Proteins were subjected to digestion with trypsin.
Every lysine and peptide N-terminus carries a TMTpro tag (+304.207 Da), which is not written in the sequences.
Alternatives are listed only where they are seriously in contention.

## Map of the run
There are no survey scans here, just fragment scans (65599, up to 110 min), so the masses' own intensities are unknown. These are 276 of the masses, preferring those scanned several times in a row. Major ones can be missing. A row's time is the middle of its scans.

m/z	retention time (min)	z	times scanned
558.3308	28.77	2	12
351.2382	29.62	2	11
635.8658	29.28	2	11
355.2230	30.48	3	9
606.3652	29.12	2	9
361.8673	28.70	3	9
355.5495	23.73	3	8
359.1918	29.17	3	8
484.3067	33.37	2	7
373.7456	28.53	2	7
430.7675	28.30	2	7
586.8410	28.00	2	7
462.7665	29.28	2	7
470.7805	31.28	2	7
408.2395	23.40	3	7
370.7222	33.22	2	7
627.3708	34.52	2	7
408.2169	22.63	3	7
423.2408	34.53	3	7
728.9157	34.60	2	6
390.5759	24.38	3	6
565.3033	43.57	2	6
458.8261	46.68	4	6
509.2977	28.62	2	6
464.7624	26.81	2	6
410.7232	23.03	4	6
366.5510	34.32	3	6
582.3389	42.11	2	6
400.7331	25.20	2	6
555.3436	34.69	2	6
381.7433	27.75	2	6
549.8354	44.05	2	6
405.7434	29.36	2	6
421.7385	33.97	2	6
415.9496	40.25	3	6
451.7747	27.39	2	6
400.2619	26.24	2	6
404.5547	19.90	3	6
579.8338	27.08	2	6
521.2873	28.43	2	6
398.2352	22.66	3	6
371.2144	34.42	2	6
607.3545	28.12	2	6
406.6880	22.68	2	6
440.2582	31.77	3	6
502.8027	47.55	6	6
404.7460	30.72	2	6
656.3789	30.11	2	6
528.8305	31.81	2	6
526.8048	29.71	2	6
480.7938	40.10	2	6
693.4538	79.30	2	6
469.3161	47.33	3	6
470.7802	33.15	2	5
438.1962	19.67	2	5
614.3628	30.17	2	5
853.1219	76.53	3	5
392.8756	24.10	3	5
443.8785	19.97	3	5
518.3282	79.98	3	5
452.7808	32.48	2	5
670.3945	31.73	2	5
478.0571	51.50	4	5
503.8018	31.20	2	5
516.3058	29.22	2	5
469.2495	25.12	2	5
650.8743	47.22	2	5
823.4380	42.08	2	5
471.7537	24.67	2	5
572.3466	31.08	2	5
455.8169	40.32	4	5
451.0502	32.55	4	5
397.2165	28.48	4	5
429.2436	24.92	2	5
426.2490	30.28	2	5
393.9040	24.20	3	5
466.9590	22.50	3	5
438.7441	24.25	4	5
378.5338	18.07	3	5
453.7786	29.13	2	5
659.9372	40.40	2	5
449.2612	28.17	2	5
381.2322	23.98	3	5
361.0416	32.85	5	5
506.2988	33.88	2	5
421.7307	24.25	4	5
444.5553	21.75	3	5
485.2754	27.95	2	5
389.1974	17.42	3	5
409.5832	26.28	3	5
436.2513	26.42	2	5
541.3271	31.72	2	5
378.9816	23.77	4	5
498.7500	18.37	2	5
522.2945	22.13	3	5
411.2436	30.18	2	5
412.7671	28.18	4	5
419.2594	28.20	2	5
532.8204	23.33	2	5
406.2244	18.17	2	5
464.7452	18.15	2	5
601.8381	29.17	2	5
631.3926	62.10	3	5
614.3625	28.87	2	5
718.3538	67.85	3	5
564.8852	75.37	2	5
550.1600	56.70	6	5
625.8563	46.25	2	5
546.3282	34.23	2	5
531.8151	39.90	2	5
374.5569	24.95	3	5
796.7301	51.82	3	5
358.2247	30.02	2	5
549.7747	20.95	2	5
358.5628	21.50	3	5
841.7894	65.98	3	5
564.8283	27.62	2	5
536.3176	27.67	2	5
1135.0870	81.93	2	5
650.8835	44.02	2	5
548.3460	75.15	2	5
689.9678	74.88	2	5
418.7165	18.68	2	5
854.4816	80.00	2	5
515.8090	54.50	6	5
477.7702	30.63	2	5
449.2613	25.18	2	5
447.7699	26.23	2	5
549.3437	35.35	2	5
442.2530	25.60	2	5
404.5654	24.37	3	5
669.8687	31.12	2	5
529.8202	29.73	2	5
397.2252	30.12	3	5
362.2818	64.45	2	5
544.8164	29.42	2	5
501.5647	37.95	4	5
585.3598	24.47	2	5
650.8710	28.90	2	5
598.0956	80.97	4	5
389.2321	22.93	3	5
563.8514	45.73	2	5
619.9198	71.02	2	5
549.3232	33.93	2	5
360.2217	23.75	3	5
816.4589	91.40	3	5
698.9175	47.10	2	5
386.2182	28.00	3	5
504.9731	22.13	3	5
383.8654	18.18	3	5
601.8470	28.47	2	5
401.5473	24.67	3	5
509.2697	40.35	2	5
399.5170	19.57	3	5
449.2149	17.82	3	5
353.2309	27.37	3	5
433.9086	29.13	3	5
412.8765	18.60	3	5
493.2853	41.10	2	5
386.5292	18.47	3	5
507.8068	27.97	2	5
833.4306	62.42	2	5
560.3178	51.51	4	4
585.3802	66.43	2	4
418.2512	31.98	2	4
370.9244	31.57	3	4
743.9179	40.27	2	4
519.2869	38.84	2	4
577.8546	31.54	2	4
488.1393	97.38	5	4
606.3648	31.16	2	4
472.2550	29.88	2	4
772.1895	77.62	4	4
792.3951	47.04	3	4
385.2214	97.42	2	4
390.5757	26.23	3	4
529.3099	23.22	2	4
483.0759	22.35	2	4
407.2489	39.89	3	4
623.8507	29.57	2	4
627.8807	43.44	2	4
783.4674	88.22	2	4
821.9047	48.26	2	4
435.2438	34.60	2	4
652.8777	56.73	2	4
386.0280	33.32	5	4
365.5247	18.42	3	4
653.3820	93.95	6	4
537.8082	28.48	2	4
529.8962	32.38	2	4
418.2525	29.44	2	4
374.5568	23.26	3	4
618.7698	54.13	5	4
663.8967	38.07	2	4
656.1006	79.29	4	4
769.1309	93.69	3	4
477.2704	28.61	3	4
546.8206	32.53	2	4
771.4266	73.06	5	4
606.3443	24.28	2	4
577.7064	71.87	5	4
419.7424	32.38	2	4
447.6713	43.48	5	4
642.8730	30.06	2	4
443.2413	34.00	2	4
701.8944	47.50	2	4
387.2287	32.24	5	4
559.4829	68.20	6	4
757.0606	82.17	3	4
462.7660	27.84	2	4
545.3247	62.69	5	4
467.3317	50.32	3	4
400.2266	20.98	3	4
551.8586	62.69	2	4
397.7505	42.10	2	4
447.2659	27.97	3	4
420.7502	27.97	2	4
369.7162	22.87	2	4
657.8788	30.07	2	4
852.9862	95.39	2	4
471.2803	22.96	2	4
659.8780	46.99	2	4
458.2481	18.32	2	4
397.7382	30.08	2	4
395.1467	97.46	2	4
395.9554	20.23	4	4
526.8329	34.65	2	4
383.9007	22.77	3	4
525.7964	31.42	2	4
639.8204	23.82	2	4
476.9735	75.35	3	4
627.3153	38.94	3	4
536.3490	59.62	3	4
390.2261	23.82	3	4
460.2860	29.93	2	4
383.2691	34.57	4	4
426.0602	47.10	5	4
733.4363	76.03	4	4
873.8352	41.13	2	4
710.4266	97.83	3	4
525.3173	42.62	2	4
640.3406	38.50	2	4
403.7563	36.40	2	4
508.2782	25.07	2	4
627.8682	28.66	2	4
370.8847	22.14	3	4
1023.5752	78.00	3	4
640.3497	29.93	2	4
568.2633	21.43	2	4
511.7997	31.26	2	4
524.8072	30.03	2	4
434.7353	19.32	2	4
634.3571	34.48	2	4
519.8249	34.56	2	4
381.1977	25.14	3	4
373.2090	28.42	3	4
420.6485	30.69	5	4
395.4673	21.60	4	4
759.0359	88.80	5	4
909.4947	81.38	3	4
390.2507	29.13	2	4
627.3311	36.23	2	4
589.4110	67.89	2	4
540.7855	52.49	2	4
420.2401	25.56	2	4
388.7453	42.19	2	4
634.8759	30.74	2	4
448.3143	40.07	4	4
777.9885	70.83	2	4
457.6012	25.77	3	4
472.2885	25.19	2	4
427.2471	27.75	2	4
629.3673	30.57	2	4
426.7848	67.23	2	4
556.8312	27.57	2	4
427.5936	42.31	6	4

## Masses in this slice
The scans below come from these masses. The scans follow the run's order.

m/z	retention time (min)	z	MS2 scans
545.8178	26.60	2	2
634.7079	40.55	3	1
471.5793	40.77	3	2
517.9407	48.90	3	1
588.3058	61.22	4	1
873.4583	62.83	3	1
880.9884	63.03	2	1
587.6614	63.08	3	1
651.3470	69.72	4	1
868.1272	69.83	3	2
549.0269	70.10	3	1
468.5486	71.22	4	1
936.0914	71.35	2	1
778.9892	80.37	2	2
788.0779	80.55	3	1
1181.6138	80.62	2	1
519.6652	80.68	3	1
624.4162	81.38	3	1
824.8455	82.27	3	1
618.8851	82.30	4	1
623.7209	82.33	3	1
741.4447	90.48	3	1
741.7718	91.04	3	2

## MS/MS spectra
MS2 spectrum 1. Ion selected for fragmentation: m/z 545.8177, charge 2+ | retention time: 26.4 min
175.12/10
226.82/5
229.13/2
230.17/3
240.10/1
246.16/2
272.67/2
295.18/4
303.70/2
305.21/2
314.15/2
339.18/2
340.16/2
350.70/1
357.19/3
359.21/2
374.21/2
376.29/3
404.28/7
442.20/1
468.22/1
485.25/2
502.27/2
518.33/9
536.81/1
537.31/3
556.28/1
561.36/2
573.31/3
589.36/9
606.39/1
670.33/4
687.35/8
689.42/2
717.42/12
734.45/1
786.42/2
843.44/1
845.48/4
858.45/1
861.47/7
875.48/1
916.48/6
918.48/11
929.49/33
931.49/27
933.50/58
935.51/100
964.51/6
Match: VNAQQAR (confident, 99%)
Ions assigned: 175.12 = y1+ +R; 246.16 = y2+ +A; 374.21 = y3+ +Q; 502.27 = y4+ +Q; 573.31 = y5+ +A; 687.35 = y6+ +N; 404.28 = b1+ +V; 518.33 = b2+ +N; 589.36 = b3+ +A; 717.42 = b4+ +Q; 845.48 = b5+ +Q; 229.13 = y2-NH3+; 357.19 = y3-NH3+; 485.25 = y4-NH3+; 556.28 = y5-NH3+; 670.33 = y6-NH3+; 376.29 = a1+; 561.36 = a3+; 689.42 = a4+; 536.81 = parent-H2O++; 537.31 = parent-NH3++; 314.15 = internal-NAQ; 442.20 = internal-NAQQ; 305.21 = cleaved tag

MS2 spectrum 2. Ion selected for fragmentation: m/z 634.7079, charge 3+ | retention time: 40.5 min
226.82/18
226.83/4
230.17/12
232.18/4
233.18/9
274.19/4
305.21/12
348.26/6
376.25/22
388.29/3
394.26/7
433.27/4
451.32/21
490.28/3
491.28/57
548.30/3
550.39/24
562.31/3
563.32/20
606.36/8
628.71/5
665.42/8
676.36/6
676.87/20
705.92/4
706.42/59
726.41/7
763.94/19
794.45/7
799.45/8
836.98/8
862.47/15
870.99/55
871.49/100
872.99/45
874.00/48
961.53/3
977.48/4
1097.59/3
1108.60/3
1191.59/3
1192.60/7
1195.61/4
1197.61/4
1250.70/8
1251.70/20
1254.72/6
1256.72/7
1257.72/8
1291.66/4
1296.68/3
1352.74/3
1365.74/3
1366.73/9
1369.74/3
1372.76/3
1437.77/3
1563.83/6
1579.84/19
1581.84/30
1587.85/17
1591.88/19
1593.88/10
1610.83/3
Match: AN(deam)GQKEDVK (confident, 99%)
Ions assigned: 451.32 = y1+ +K; 550.39 = y2+ +V; 665.42 = y3+ +D; 794.45 = y4+ +E; 706.42 = y7++ +GQK; 763.94 = y8++ +N(deam); 376.25 = b1+ +A; 491.28 = b2+ +N(deam); 548.30 = b3+ +G; 676.36 = b4+ +Q; 1352.74 = b7+ +KED; 676.87 = b7++; 726.41 = b8++ +V; 348.26 = a1+; 628.71 = parent-H2O+++; 305.21 = cleaved tag

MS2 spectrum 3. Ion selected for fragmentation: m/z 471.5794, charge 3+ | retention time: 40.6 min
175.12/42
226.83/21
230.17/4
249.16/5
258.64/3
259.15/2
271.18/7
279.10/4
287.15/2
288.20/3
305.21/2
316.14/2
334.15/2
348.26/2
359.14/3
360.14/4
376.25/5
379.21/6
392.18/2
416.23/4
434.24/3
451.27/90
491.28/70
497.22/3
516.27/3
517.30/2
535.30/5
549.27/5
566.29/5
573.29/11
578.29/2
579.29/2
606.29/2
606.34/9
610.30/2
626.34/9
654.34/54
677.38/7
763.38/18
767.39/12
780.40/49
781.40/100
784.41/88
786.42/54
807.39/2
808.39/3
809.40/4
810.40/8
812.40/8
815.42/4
Match: ETAAYGHFGR (probable, 90%)
Ions assigned: 175.12 = y1+ +R; 379.21 = y3+ +FG; 516.27 = y4+ +H; 258.64 = y4++; 573.29 = y5+ +G; 287.15 = y5++; 807.39 = y7+ +AY; 535.30 = b2+ +ET; 606.34 = b3+ +A; 677.38 = b4+ +A; 305.21 = cleaved tag

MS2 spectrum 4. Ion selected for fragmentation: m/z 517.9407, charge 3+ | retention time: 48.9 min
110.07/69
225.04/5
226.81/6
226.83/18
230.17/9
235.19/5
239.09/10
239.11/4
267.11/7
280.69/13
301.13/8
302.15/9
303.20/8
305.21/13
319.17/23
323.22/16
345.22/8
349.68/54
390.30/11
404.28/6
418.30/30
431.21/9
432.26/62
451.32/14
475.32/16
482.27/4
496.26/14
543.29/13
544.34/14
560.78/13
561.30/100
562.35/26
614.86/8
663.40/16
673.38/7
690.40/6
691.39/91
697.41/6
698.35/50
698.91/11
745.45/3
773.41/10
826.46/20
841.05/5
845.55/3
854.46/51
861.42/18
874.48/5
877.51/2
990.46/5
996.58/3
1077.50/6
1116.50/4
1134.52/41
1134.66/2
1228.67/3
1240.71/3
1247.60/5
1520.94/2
Match: IGSEYHELSGR (confident, 99%)
Ions assigned: 319.17 = y3+ +SGR; 432.26 = y4+ +L; 561.30 = y5+ +E; 698.35 = y6+ +H; 349.68 = y6++; 861.42 = y7+ +Y; 431.21 = y7++; 990.46 = y8+ +E; 1077.50 = y9+ +S; 1134.52 = y10+ +G; 418.30 = b1+ +I; 475.32 = b2+ +G; 562.35 = b3+ +S; 691.39 = b4+ +E; 854.46 = b5+ +Y; 496.26 = b6++ +H; 560.78 = b7++ +E; 302.15 = y3-NH3+; 543.29 = y5-H2O+; 1116.50 = y10-H2O+; 544.34 = b3-H2O+; 673.38 = b4-H2O+; 390.30 = a1+; 663.40 = a4+; 826.46 = a5+; 239.11 = internal-HE-CO; 267.11 = internal-HE; 301.13 = internal-YH; 110.07 = Imm-H; 305.21 = cleaved tag

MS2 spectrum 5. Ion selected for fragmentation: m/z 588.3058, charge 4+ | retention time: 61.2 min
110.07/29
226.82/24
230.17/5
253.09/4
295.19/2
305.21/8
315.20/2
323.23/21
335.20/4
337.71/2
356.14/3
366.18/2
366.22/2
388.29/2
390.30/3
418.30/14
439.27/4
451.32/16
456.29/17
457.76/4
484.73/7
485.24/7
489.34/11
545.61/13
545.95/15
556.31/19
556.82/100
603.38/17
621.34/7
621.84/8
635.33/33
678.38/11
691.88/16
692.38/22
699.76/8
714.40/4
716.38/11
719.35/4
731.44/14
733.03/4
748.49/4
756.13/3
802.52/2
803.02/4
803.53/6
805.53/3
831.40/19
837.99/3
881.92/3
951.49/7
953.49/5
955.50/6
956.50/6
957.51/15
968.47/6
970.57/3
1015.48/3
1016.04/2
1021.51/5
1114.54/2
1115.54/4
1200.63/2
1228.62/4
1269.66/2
Match: AGRPPMPEELHDEMPALR (probable, 85%); or another sequence or form (unlikely, 15%)
Ions assigned: 456.29 = y4+; 716.38 = y6+ +EM; 831.40 = y7+ +D; 968.47 = y8+ +H; 484.73 = y8++; 295.19 = b3++ +AGR; 457.76 = b6++ +PPM; 1269.66 = b9+ +PEE; 635.33 = b9++; 691.88 = b10++ +L; 545.61 = b12+++ +HD; 439.27 = y4-NH3+; 335.20 = b4-NH3++; 356.14 = internal-PEE; 366.18 = internal-LHD; 110.07 = Imm-H; 305.21 = cleaved tag; 485.24 = y8++ 13C; 545.95 = b12+++ 13C; 692.38 = b10++ 13C

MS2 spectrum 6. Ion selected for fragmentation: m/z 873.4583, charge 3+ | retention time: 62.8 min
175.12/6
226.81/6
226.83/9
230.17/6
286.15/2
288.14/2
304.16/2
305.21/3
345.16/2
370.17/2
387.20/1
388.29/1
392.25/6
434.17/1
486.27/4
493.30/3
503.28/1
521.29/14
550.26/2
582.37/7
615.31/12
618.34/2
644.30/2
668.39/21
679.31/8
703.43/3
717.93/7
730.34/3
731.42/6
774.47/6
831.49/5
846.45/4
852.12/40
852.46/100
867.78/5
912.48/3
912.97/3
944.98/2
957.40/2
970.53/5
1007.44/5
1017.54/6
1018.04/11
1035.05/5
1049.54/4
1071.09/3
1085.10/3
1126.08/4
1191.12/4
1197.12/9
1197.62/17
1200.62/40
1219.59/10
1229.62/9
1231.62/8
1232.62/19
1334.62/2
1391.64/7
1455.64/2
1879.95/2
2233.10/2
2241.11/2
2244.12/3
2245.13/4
Match: SEPIKGDVLNYDEVM(ox)ER (confident, 99%)
Ions assigned: 175.12 = y1+ +R; 304.16 = y2+ +E; 550.26 = y4+ +VM(ox); 679.31 = y5+ +E; 957.40 = y7+ +YD; 1455.64 = y12+; 1049.54 = y15++ +PIK; 392.25 = b1+ +S; 521.29 = b2+ +E; 618.34 = b3+ +P; 731.42 = b4+ +I; 582.37 = b5++ +K; 668.39 = b7++ +GD; 717.93 = b8++ +V; 774.47 = b9++ +L; 831.49 = b10++ +N; 970.53 = b12++ +YD; 1035.05 = b13++ +E; 286.15 = y2-H2O+; 387.20 = y3-CH4SO+; 434.17 = y3-NH3+; 486.27 = y4-CH4SO+; 615.31 = y5-CH4SO+; 730.34 = y6-CH4SO+; 1007.44 = y8-CH4SO+; 1219.59 = y10-CH4SO+; 1334.62 = y11-CH4SO+; 1391.64 = y12-CH4SO+; 1017.54 = y15-CH4SO++; 503.28 = b2-H2O+; 493.30 = a2+; 703.43 = a4+; 852.12 = parent-CH4SO+++; 867.78 = parent-NH3+++; 305.21 = cleaved tag; 852.46 = parent-CH4SO+++ 13C; 1018.04 = y15-CH4SO++ 13C

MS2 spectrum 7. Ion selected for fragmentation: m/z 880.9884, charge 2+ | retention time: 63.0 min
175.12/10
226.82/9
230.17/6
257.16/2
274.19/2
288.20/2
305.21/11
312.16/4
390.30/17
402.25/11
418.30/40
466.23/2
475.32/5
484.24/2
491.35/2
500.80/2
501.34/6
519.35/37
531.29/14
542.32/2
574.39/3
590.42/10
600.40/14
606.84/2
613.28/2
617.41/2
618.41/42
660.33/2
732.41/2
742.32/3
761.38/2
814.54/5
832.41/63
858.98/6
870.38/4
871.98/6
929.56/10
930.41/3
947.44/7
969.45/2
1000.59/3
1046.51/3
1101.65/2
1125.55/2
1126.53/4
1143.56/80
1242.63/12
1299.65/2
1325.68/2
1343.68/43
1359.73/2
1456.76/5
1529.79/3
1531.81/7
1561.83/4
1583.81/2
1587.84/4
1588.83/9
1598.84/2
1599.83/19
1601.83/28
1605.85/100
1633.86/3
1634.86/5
Match: ITVPVDATEEQVR (confident, 99%)
Ions assigned: 175.12 = y1+ +R; 274.19 = y2+ +V; 402.25 = y3+ +Q; 531.29 = y4+ +E; 660.33 = y5+ +E; 761.38 = y6+ +T; 832.41 = y7+ +A; 947.44 = y8+ +D; 1046.51 = y9+ +V; 1143.56 = y10+ +P; 1242.63 = y11+ +V; 1343.68 = y12+ +T; 418.30 = b1+ +I; 519.35 = b2+ +T; 618.41 = b3+ +V; 814.54 = b5+ +PV; 929.56 = b6+ +D; 1000.59 = b7+ +A; 1101.65 = b8+ +T; 1359.73 = b10+ +EE; 257.16 = y2-NH3+; 930.41 = y8-NH3+; 1125.55 = y10-H2O+; 1126.53 = y10-NH3+; 1325.68 = y12-H2O+; 501.34 = b2-H2O+; 600.40 = b3-H2O+; 390.30 = a1+; 491.35 = a2+; 590.42 = a3+; 871.98 = parent-H2O++; 312.16 = internal-PVD; 484.24 = internal-PVDAT; 613.28 = internal-PVDATE; 305.21 = cleaved tag

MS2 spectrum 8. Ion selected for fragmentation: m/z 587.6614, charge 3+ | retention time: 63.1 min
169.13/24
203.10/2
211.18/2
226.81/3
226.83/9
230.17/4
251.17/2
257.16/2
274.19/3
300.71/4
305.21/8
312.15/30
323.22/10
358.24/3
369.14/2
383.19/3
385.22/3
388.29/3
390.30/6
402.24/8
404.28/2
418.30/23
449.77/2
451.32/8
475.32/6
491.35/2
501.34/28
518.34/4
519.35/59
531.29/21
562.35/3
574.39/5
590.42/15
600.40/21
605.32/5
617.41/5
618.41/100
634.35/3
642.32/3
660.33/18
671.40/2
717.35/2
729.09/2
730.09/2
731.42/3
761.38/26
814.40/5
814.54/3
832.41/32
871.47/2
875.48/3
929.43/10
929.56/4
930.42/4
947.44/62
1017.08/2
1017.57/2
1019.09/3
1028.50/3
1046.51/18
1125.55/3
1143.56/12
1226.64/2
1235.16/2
Same neutral mass as scan 7, in a different charge state and at about the same time. Recurring here: that scan's y3+, y4+, y5+, y6+, y7+, y8+, y9+ and y10+.
Match: ITVPVDATEEQVR (confident, 99%)
Ions assigned: 274.19 = y2+ +VR; 402.24 = y3+ +Q; 531.29 = y4+ +E; 660.33 = y5+ +E; 761.38 = y6+ +T; 832.41 = y7+ +A; 947.44 = y8+ +D; 1046.51 = y9+ +V; 1143.56 = y10+ +P; 418.30 = b1+ +I; 519.35 = b2+ +T; 618.41 = b3+ +V; 814.54 = b5+ +PV; 929.56 = b6+ +D; 257.16 = y2-NH3+; 385.22 = y3-NH3+; 642.32 = y5-H2O+; 814.40 = y7-H2O+; 929.43 = y8-H2O+; 930.42 = y8-NH3+; 1028.50 = y9-H2O+; 1125.55 = y10-H2O+; 501.34 = b2-H2O+; 600.40 = b3-H2O+; 390.30 = a1+; 491.35 = a2+; 590.42 = a3+; 312.15 = internal-PVD; 383.19 = internal-PVDA; 305.21 = cleaved tag

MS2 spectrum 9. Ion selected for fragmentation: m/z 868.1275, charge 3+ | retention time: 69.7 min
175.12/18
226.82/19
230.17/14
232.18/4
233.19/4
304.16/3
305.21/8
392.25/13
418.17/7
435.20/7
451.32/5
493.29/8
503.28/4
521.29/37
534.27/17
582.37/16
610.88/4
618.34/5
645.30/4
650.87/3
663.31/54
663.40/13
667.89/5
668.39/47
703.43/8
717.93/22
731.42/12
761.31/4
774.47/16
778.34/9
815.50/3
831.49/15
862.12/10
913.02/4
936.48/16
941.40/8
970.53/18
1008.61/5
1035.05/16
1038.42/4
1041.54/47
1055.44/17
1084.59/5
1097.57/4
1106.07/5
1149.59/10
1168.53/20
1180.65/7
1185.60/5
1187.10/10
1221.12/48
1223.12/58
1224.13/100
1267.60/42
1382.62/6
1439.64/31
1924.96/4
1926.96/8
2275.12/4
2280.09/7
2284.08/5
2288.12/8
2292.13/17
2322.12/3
Relative to scan 6, this peptide measures about 15.99 Da lighter. Recurring here: scan 6's b7++, b8++, b9++, b10++, b12++, b13++, y1+ and y2+. Shifted by that mass, divided by the ion's charge: that scan's y4+ to 534.27, y5+ to 663.31, y7+ to 941.40, y12+ to 1439.64, y15++ to 1041.54.
Match: SEPIKGDVLNYDEVMER (confident, 99%)
Ions assigned: 175.12 = y1+ +R; 304.16 = y2+ +E; 435.20 = y3+ +M; 534.27 = y4+ +V; 663.31 = y5+ +E; 778.34 = y6+ +D; 941.40 = y7+ +Y; 1055.44 = y8+ +N; 1168.53 = y9+ +L; 1267.60 = y10+ +V; 1382.62 = y11+ +D; 1439.64 = y12+ +G; 936.48 = y13++ +K; 1041.54 = y15++ +PI; 1106.07 = y16++ +E; 392.25 = b1+ +S; 521.29 = b2+ +E; 618.34 = b3+ +P; 731.42 = b4+ +I; 582.37 = b5++ +K; 610.88 = b6++ +G; 668.39 = b7++ +D; 717.93 = b8++ +V; 774.47 = b9++ +L; 831.49 = b10++ +N; 913.02 = b11++ +Y; 970.53 = b12++ +D; 1035.05 = b13++ +E; 1084.59 = b14++ +V; 418.17 = y3-NH3+; 645.30 = y5-H2O+; 761.31 = y6-NH3+; 1038.42 = y8-NH3+; 503.28 = b2-H2O+; 493.29 = a2+; 703.43 = a4+; 862.12 = parent-H2O+++; 815.50 = internal-PIKGD; 305.21 = cleaved tag

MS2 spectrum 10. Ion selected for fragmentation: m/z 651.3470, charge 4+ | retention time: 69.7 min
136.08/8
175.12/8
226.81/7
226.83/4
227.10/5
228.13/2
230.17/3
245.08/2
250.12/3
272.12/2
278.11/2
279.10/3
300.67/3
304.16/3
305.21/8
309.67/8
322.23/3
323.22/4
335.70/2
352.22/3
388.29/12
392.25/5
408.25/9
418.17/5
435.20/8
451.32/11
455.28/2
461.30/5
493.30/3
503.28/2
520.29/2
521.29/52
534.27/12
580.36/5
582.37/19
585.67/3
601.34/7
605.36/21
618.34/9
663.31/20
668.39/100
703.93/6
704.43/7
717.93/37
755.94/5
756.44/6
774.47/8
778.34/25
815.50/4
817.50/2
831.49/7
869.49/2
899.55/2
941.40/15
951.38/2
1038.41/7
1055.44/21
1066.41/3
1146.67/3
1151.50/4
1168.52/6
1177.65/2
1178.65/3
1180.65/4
The same neutral mass as scan 9, at another charge and at about the same time. The peaks in common include scan 9's y2+, y3+, y4+, y5+, y6+, y7+, y8+ and y9+.
Match: SEPIKGDVLNYDEVMER (confident, 99%)
Ions assigned: 175.12 = y1+ +R; 304.16 = y2+ +E; 435.20 = y3+ +M; 534.27 = y4+ +V; 663.31 = y5+ +E; 778.34 = y6+ +D; 941.40 = y7+ +Y; 1055.44 = y8+ +N; 1168.52 = y9+ +L; 392.25 = b1+ +S; 521.29 = b2+ +E; 618.34 = b3+ +P; 582.37 = b5++ +IK; 668.39 = b7++ +GD; 717.93 = b8++ +V; 774.47 = b9++ +L; 831.49 = b10++ +N; 418.17 = y3-NH3+; 1038.41 = y8-NH3+; 1151.50 = y9-NH3+; 503.28 = b2-H2O+; 493.30 = a2+; 227.10 = internal-EP; 228.13 = internal-LN; 245.08 = internal-DE; 250.12 = internal-NY-CO; 272.12 = internal-GDV; 278.11 = internal-NY; 279.10 = internal-YD; 605.36 = internal-KGD; 704.43 = internal-KGDV; 815.50 = internal-PIKGD; 136.08 = Imm-Y; 305.21 = cleaved tag

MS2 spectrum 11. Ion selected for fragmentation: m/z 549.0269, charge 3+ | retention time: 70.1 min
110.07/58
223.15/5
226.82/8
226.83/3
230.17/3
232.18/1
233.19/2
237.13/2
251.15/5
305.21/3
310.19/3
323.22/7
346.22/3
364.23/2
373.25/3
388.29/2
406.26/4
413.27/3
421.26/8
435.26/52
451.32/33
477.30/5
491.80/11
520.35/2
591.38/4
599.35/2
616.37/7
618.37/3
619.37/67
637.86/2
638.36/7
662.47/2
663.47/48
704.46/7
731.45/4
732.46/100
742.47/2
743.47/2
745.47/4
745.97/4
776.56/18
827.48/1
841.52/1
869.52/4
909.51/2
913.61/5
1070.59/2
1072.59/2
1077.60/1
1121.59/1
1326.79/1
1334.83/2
Match: TAAALHILVK (confident, 99%)
Ions assigned: 451.32 = y1+ +K; 663.47 = y3+ +LV; 776.56 = y4+ +I; 913.61 = y5+ +H; 406.26 = b1+ +T; 477.30 = b2+ +A; 619.37 = b4+ +AA; 732.46 = b5+ +L; 869.52 = b6+ +H; 435.26 = b6++; 491.80 = b7++ +I; 520.35 = a3+; 591.38 = a4+; 704.46 = a5+; 841.52 = a6+; 223.15 = internal-LH-CO; 251.15 = internal-LH; 364.23 = internal-LHI; 110.07 = Imm-H; 305.21 = cleaved tag

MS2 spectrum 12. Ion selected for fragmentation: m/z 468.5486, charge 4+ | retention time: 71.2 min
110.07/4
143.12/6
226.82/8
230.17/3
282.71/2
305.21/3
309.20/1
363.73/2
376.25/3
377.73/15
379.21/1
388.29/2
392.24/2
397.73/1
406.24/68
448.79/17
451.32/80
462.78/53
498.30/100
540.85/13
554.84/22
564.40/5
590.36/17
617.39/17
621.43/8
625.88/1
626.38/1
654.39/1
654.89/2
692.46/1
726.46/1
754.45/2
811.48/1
Match: AIQHGLAIAAGIK (confident, 99%)
Ions assigned: 451.32 = y1+ +K; 564.40 = y2+ +I; 282.71 = y2++; 621.43 = y3+ +G; 692.46 = y4+ +A; 376.25 = b1+ +A; 617.39 = b3+ +IQ; 754.45 = b4+ +H; 377.73 = b4++; 811.48 = b5+ +G; 406.24 = b5++; 462.78 = b6++ +L; 498.30 = b7++ +A; 554.84 = b8++ +I; 590.36 = b9++ +A; 625.88 = b10++ +A; 654.39 = b11++ +G; 397.73 = b5-NH3++; 726.46 = a4+; 379.21 = internal-IQH; 110.07 = Imm-H; 305.21 = cleaved tag; 626.38 = b10++ 13C; 654.89 = b11++ 13C

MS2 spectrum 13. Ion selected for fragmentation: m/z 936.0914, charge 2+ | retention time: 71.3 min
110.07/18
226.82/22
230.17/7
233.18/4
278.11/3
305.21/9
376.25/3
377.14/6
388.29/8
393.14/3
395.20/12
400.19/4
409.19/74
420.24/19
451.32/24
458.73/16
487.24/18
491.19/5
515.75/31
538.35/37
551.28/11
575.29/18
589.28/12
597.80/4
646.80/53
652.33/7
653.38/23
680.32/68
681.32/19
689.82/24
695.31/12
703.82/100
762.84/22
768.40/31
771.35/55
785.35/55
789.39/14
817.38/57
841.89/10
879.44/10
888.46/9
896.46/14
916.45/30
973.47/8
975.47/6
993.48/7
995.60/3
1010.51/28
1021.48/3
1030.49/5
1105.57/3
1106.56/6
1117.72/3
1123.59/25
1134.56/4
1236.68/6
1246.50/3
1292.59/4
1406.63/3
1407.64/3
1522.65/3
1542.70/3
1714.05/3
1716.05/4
Match: AIQHGLAIAAGIK (probable, 90%)
Ions assigned: 451.32 = y1+ +K; 1117.72 = y9+; 376.25 = b1+ +A; 995.60 = b7+; 110.07 = Imm-H; 305.21 = cleaved tag

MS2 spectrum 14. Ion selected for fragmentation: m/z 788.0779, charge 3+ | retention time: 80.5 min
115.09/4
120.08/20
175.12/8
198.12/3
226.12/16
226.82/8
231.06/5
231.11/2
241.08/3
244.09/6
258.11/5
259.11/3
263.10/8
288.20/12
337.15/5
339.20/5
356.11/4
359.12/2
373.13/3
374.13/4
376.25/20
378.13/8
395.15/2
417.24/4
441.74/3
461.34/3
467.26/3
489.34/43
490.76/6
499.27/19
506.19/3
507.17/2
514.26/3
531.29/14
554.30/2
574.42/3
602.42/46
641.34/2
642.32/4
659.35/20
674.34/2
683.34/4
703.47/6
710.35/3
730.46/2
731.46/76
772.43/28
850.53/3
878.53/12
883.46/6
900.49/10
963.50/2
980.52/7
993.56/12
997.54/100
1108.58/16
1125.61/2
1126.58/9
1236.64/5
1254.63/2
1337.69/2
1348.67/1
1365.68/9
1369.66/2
Match: ALLEFDDQEPQLQNEIR (confident, 99%)
Ions assigned: 175.12 = y1+ +R; 288.20 = y2+ +I; 417.24 = y3+ +E; 531.29 = y4+ +N; 659.35 = y5+ +Q; 772.43 = y6+ +L; 900.49 = y7+ +Q; 997.54 = y8+ +P; 499.27 = y8++; 1126.58 = y9+ +E; 1254.63 = y10+ +Q; 1369.66 = y11+ +D; 376.25 = b1+ +A; 489.34 = b2+ +L; 602.42 = b3+ +L; 731.46 = b4+ +E; 878.53 = b5+ +F; 993.56 = b6+ +D; 1108.58 = b7+ +D; 1236.64 = b8+ +Q; 1365.68 = b9+ +E; 514.26 = y4-NH3+; 641.34 = y5-H2O+; 642.32 = y5-NH3+; 883.46 = y7-NH3+; 441.74 = y7-H2O++; 980.52 = y8-NH3+; 490.76 = y8-NH3++; 461.34 = a2+; 574.42 = a3+; 703.47 = a4+; 850.53 = a5+; 1337.69 = a9+; 198.12 = internal-PQ-CO; 226.12 = internal-PQ; 231.06 = internal-DD; 244.09 = internal-DQ; 258.11 = internal-QE; 263.10 = internal-FD; 339.20 = internal-PQL; 359.12 = internal-DDQ; 373.13 = internal-DQE; 378.13 = internal-FDD; 467.26 = internal-PQLQ; 506.19 = internal-FDDQ; 507.17 = internal-EFDD; 710.35 = internal-PQLQNE; 120.08 = Imm-F

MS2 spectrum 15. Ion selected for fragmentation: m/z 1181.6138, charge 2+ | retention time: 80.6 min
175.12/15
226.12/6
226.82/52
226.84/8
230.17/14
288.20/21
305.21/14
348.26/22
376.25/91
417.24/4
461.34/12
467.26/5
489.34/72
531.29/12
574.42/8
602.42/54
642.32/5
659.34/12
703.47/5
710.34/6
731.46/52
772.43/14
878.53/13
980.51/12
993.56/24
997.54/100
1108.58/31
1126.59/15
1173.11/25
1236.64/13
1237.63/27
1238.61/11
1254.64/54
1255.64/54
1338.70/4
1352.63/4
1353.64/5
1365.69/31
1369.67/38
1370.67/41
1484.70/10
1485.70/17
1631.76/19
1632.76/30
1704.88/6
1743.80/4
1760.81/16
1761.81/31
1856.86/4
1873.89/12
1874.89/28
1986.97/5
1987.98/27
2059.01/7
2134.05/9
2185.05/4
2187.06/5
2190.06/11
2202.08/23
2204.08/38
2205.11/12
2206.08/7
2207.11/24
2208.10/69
Same neutral mass as scan 14, at another charge and at about the same time. Recurring here: scan 14's y3+, y4+, y5+, y6+, y8+, y9+, y10+ and y11+.
Match: ALLEFDDQEPQLQNEIR (confident, 99%)
Ions assigned: 175.12 = y1+ +R; 288.20 = y2+ +I; 417.24 = y3+ +E; 531.29 = y4+ +N; 659.34 = y5+ +Q; 772.43 = y6+ +L; 997.54 = y8+ +PQ; 1126.59 = y9+ +E; 1254.64 = y10+ +Q; 1369.67 = y11+ +D; 1484.70 = y12+ +D; 1631.76 = y13+ +F; 1760.81 = y14+ +E; 1873.89 = y15+ +L; 1986.97 = y16+ +L; 376.25 = b1+ +A; 489.34 = b2+ +L; 602.42 = b3+ +L; 731.46 = b4+ +E; 878.53 = b5+ +F; 993.56 = b6+ +D; 1108.58 = b7+ +D; 1236.64 = b8+ +Q; 1365.69 = b9+ +E; 642.32 = y5-NH3+; 980.51 = y8-NH3+; 1352.63 = y11-NH3+; 1856.86 = y15-NH3+; 348.26 = a1+; 461.34 = a2+; 574.42 = a3+; 703.47 = a4+; 1173.11 = parent-NH3++; 226.12 = internal-PQ; 467.26 = internal-PQLQ; 710.34 = internal-PQLQNE; 305.21 = cleaved tag; 1255.64 = y10+ 13C; 1353.64 = y11-NH3+ 13C; 1370.67 = y11+ 13C; 1485.70 = y12+ 13C; 1632.76 = y13+ 13C; 1761.81 = y14+ 13C

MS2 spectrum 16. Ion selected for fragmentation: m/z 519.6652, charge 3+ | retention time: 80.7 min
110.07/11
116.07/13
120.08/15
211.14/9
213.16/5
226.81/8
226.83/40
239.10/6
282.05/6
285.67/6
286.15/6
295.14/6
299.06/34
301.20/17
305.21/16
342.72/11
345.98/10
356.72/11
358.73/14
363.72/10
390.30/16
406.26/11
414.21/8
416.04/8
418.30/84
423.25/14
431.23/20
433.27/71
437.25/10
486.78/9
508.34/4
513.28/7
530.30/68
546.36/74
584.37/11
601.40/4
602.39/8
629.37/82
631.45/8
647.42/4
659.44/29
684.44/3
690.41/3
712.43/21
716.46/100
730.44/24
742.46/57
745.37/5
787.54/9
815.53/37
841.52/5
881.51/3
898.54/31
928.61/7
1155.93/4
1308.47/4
Match: QLLGVLVVQQR (confident, 99%)
Ions assigned: 431.23 = y3+ +QQR; 530.30 = y4+ +V; 629.37 = y5+ +V; 742.46 = y6+ +L; 841.52 = y7+ +V; 898.54 = y8+ +G; 433.27 = b1+ +Q; 546.36 = b2+ +L; 659.44 = b3+ +L; 716.46 = b4+ +G; 815.53 = b5+ +V; 928.61 = b6+ +L; 286.15 = y2-NH3+; 414.21 = y3-NH3+; 513.28 = y4-NH3+; 631.45 = a3+; 787.54 = a5+; 213.16 = internal-VL; 305.21 = cleaved tag

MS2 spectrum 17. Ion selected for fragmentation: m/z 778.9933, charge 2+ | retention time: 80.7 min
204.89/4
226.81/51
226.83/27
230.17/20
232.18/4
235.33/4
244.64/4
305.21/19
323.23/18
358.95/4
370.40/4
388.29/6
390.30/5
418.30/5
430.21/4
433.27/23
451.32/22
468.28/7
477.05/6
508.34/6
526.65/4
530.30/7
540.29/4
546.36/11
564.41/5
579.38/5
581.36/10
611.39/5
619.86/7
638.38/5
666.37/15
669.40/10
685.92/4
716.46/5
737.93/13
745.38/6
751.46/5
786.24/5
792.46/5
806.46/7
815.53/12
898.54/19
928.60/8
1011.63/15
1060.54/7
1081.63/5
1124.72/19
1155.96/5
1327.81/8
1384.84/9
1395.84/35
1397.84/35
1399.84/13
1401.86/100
Same neutral mass as scan 16, in a different charge state and at about the same time. Recurring here: scan 16's b1+, b2+, b4+, b5+, y4+ and y8+.
Match: QLLGVLVVQQR (confident, 99%)
Ions assigned: 530.30 = y4+; 898.54 = y8+; 1011.63 = y9+ +L; 1124.72 = y10+ +L; 433.27 = b1+ +Q; 546.36 = b2+ +L; 716.46 = b4+ +LG; 815.53 = b5+ +V; 305.21 = cleaved tag

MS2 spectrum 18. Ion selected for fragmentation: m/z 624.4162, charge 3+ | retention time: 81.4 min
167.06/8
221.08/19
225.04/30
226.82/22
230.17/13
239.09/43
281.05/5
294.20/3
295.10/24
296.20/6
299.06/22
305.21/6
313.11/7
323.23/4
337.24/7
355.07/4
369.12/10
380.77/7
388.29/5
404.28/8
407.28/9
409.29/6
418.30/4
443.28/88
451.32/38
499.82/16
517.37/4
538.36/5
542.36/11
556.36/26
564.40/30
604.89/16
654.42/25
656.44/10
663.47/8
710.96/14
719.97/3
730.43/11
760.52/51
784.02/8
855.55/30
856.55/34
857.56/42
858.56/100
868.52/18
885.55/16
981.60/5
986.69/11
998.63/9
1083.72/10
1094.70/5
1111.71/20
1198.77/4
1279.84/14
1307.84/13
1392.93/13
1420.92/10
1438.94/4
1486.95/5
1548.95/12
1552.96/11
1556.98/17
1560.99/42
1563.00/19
Match: VIRPDILPVIK (confident, 99%)
Ions assigned: 451.32 = y1+ +K; 564.40 = y2+ +I; 663.47 = y3+ +V; 760.52 = y4+ +P; 380.77 = y4++; 986.69 = y6+ +IL; 1198.77 = y8+ +PD; 404.28 = b1+ +V; 517.37 = b2+ +I; 337.24 = b3++ +R; 885.55 = b5+ +PD; 443.28 = b5++; 998.63 = b6+ +I; 499.82 = b6++; 1111.71 = b7+ +L; 556.36 = b7++; 604.89 = b8++ +P; 1307.84 = b9+ +V; 654.42 = b9++; 1420.92 = b10+ +I; 710.96 = b10++; 542.36 = y7-H2O++; 656.44 = b3-NH3+; 868.52 = b5-NH3+; 981.60 = b6-NH3+; 1094.70 = b7-NH3+; 857.56 = a5+; 1083.72 = a7+; 1279.84 = a9+; 1392.93 = a10+; 305.21 = cleaved tag

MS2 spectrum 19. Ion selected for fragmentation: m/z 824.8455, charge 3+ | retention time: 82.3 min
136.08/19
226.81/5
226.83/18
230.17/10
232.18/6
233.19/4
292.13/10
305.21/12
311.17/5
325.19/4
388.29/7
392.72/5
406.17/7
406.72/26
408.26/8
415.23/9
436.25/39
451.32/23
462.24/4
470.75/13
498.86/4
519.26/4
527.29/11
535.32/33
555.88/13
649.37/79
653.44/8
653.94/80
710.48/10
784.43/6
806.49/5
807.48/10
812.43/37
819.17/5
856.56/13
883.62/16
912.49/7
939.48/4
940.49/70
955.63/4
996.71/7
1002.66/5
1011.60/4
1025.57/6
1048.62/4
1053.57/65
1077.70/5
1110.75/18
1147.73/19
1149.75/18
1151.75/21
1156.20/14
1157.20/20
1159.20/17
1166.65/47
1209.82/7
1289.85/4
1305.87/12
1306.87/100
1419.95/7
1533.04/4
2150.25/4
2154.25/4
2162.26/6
Match: MVNYQLIPVNLKK (confident, 99%)
Ions assigned: 451.32 = y1+ +K; 883.62 = y2+ +K; 996.71 = y3+ +L; 498.86 = y3++; 1110.75 = y4+ +N; 555.88 = y4++; 1209.82 = y5+ +V; 1306.87 = y6+ +P; 653.94 = y6++; 1419.95 = y7+ +I; 710.48 = y7++; 1533.04 = y8+ +L; 436.25 = b1+ +M; 535.32 = b2+ +V; 649.37 = b3+ +N; 812.43 = b4+ +Y; 940.49 = b5+ +Q; 1053.57 = b6+ +L; 1166.65 = b7+ +I; 1011.60 = b12++; 1289.85 = y6-NH3+; 408.26 = a1+; 784.43 = a4+; 912.49 = a5+; 1025.57 = a6+; 819.17 = parent-NH3+++; 292.13 = internal-YQ; 311.17 = internal-PVN; 406.17 = internal-NYQ; 519.26 = internal-NYQL; 856.56 = internal-PVNLK; 136.08 = Imm-Y; 305.21 = cleaved tag

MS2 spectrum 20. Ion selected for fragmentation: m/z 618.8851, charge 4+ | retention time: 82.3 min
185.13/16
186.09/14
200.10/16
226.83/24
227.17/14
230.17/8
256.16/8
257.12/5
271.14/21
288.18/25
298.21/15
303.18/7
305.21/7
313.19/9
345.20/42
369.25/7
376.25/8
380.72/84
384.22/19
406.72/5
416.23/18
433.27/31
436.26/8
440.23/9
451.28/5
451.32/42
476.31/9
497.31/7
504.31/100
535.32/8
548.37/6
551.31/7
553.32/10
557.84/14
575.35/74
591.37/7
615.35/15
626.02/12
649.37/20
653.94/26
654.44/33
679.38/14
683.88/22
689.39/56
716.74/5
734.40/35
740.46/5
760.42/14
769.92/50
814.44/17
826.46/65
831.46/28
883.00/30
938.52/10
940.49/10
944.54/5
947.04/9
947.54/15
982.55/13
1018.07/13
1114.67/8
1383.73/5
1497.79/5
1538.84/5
The same neutral mass as scan 19, in a different charge state and at about the same time. The peaks in common include that scan's b1+, b2+, b3+, b5+, y1+ and y6++.
Match: MVNYQLIPVNLKK (probable, 90%)
Ions assigned: 451.32 = y1+ +K; 653.94 = y6++; 436.26 = b1+ +M; 535.32 = b2+ +V; 649.37 = b3+ +N; 940.49 = b5+ +YQ; 305.21 = cleaved tag; 654.44 = y6++ 13C
Further peaks fit a co-eluting peptide: AGAANAALLAAQILATHDKELHQR, charge 5, m/z 619.16; its peaks: 303.18 = y2+; 433.27 = b2+; 440.23 = y3+; 504.31 = b3+; 553.32 = y4+; 575.35 = b4+; 689.39 = b5+; 760.42 = b6+; 831.46 = b7+; 944.54 = b8+; 1114.67 = y6+; 1538.84 = y10+

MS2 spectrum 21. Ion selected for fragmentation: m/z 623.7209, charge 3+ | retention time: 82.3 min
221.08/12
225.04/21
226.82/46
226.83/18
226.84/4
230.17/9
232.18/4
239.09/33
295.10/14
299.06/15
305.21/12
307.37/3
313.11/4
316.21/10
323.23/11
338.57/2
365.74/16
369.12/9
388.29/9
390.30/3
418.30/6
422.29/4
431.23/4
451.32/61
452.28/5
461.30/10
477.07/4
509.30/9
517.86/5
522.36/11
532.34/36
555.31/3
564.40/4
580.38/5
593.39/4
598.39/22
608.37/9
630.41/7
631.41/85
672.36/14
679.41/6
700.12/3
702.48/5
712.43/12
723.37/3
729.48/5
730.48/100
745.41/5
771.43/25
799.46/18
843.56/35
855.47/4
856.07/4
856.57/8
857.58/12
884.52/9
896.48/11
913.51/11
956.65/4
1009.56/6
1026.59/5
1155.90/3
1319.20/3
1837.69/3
Match: GVAVVIINSNFK (confident, 99%)
Ions assigned: 451.32 = y1+ +K; 598.39 = y2+ +F; 712.43 = y3+ +N; 799.46 = y4+ +S; 913.51 = y5+ +N; 1026.59 = y6+ +I; 461.30 = b2+ +GV; 532.34 = b3+ +A; 631.41 = b4+ +V; 730.48 = b5+ +V; 843.56 = b6+ +I; 956.65 = b7+ +I; 580.38 = y2-H2O+; 896.48 = y5-NH3+; 1009.56 = y6-NH3+; 702.48 = a5+; 305.21 = cleaved tag

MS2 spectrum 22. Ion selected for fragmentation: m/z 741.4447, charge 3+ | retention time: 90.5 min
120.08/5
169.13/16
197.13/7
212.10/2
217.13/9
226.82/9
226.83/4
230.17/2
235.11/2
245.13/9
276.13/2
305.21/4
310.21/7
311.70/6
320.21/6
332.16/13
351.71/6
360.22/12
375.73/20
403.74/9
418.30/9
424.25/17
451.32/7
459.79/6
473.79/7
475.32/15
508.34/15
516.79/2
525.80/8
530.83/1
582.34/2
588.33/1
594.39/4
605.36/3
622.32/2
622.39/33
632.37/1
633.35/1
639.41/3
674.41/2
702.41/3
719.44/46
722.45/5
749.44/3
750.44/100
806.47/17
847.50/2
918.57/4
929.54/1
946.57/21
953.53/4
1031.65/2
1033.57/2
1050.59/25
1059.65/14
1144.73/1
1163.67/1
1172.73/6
Match: LGFQPVLLPFSPNGK (confident, 99%)
Ions assigned: 451.32 = y1+ +K; 508.34 = y2+ +G; 311.70 = y3++ +N; 719.44 = y4+ +P; 360.22 = y4++; 806.47 = y5+ +S; 403.74 = y5++; 953.53 = y6+ +F; 1050.59 = y7+ +P; 525.80 = y7++; 1163.67 = y8+ +L; 582.34 = y8++; 418.30 = b1+ +L; 475.32 = b2+ +G; 622.39 = b3+ +F; 750.44 = b4+ +Q; 847.50 = b5+ +P; 946.57 = b6+ +V; 1059.65 = b7+ +L; 1172.73 = b8+ +L; 605.36 = y3-NH3+; 702.41 = y4-NH3+; 351.71 = y4-NH3++; 1033.57 = y7-NH3+; 516.79 = y7-H2O++; 929.54 = b6-NH3+; 594.39 = a3+; 722.45 = a4+; 918.57 = a6+; 169.13 = internal-PV-CO; 197.13 = internal-PV; 212.10 = internal-PN; 217.13 = internal-PF-CO; 235.11 = internal-FS; 245.13 = internal-PF; 276.13 = internal-FQ; 310.21 = internal-PVL; 332.16 = internal-PFS; 120.08 = Imm-F; 305.21 = cleaved tag

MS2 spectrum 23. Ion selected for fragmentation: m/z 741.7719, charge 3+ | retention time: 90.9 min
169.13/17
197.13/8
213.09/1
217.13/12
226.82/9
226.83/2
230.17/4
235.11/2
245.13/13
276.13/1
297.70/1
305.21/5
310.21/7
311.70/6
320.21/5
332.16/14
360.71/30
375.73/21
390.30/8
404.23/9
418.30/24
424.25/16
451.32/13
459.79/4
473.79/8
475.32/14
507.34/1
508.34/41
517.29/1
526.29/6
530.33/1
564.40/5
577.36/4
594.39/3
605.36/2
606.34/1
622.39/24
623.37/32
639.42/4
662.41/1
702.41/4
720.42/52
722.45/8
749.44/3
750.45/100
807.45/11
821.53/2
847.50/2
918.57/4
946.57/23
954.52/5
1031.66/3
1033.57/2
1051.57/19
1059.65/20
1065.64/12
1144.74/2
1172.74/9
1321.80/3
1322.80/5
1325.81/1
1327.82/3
Relative to scan 22, the neutral mass is about 0.98 Da heavier. The peaks in common include scan 22's b3+, b4+, b5+, b6+, b7+, b8+, y1+ and y2+. Shifted by that mass, divided by the ion's charge: that scan's y4+ to 720.42, y4++ to 360.71, y5+ to 807.45, y5++ to 404.23, y6+ to 954.52.
Match: LGFQPVLLPFSPN(deam)GK (confident, 99%)
Ions assigned: 451.32 = y1+ +K; 508.34 = y2+ +G; 623.37 = y3+ +N(deam); 720.42 = y4+ +P; 360.71 = y4++; 807.45 = y5+ +S; 404.23 = y5++; 954.52 = y6+ +F; 1051.57 = y7+ +P; 526.29 = y7++; 418.30 = b1+ +L; 475.32 = b2+ +G; 622.39 = b3+ +F; 750.45 = b4+ +Q; 847.50 = b5+ +P; 946.57 = b6+ +V; 1059.65 = b7+ +L; 1172.74 = b8+ +L; 605.36 = y3-H2O+; 606.34 = y3-NH3+; 702.41 = y4-H2O+; 1033.57 = y7-H2O+; 517.29 = y7-H2O++; 390.30 = a1+; 594.39 = a3+; 722.45 = a4+; 918.57 = a6+; 1031.66 = a7+; 1144.74 = a8+; 169.13 = internal-PV-CO; 197.13 = internal-PV; 213.09 = internal-PN(deam); 217.13 = internal-PF-CO; 235.11 = internal-FS; 245.13 = internal-PF; 276.13 = internal-FQ; 310.21 = internal-PVL; 332.16 = internal-PFS; 305.21 = cleaved tag

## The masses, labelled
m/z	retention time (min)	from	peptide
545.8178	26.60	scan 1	VNAQQAR
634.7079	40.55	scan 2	AN(deam)GQKEDVK
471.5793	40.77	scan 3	ETAAYGHFGR
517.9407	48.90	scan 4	IGSEYHELSGR
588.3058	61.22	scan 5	AGRPPMPEELHDEMPALR
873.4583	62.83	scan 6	SEPIKGDVLNYDEVM(ox)ER
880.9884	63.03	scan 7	ITVPVDATEEQVR
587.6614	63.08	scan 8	ITVPVDATEEQVR
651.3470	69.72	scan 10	SEPIKGDVLNYDEVMER
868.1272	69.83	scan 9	SEPIKGDVLNYDEVMER
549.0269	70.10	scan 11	TAAALHILVK
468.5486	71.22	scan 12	AIQHGLAIAAGIK
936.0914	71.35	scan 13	AIQHGLAIAAGIK
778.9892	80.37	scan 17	QLLGVLVVQQR
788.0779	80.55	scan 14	ALLEFDDQEPQLQNEIR
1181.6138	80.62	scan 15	ALLEFDDQEPQLQNEIR
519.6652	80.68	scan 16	QLLGVLVVQQR
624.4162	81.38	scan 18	VIRPDILPVIK
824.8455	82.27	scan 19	MVNYQLIPVNLKK
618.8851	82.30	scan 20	MVNYQLIPVNLKK
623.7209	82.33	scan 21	GVAVVIINSNFK
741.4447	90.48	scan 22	LGFQPVLLPFSPNGK
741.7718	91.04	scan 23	LGFQPVLLPFSPN(deam)GK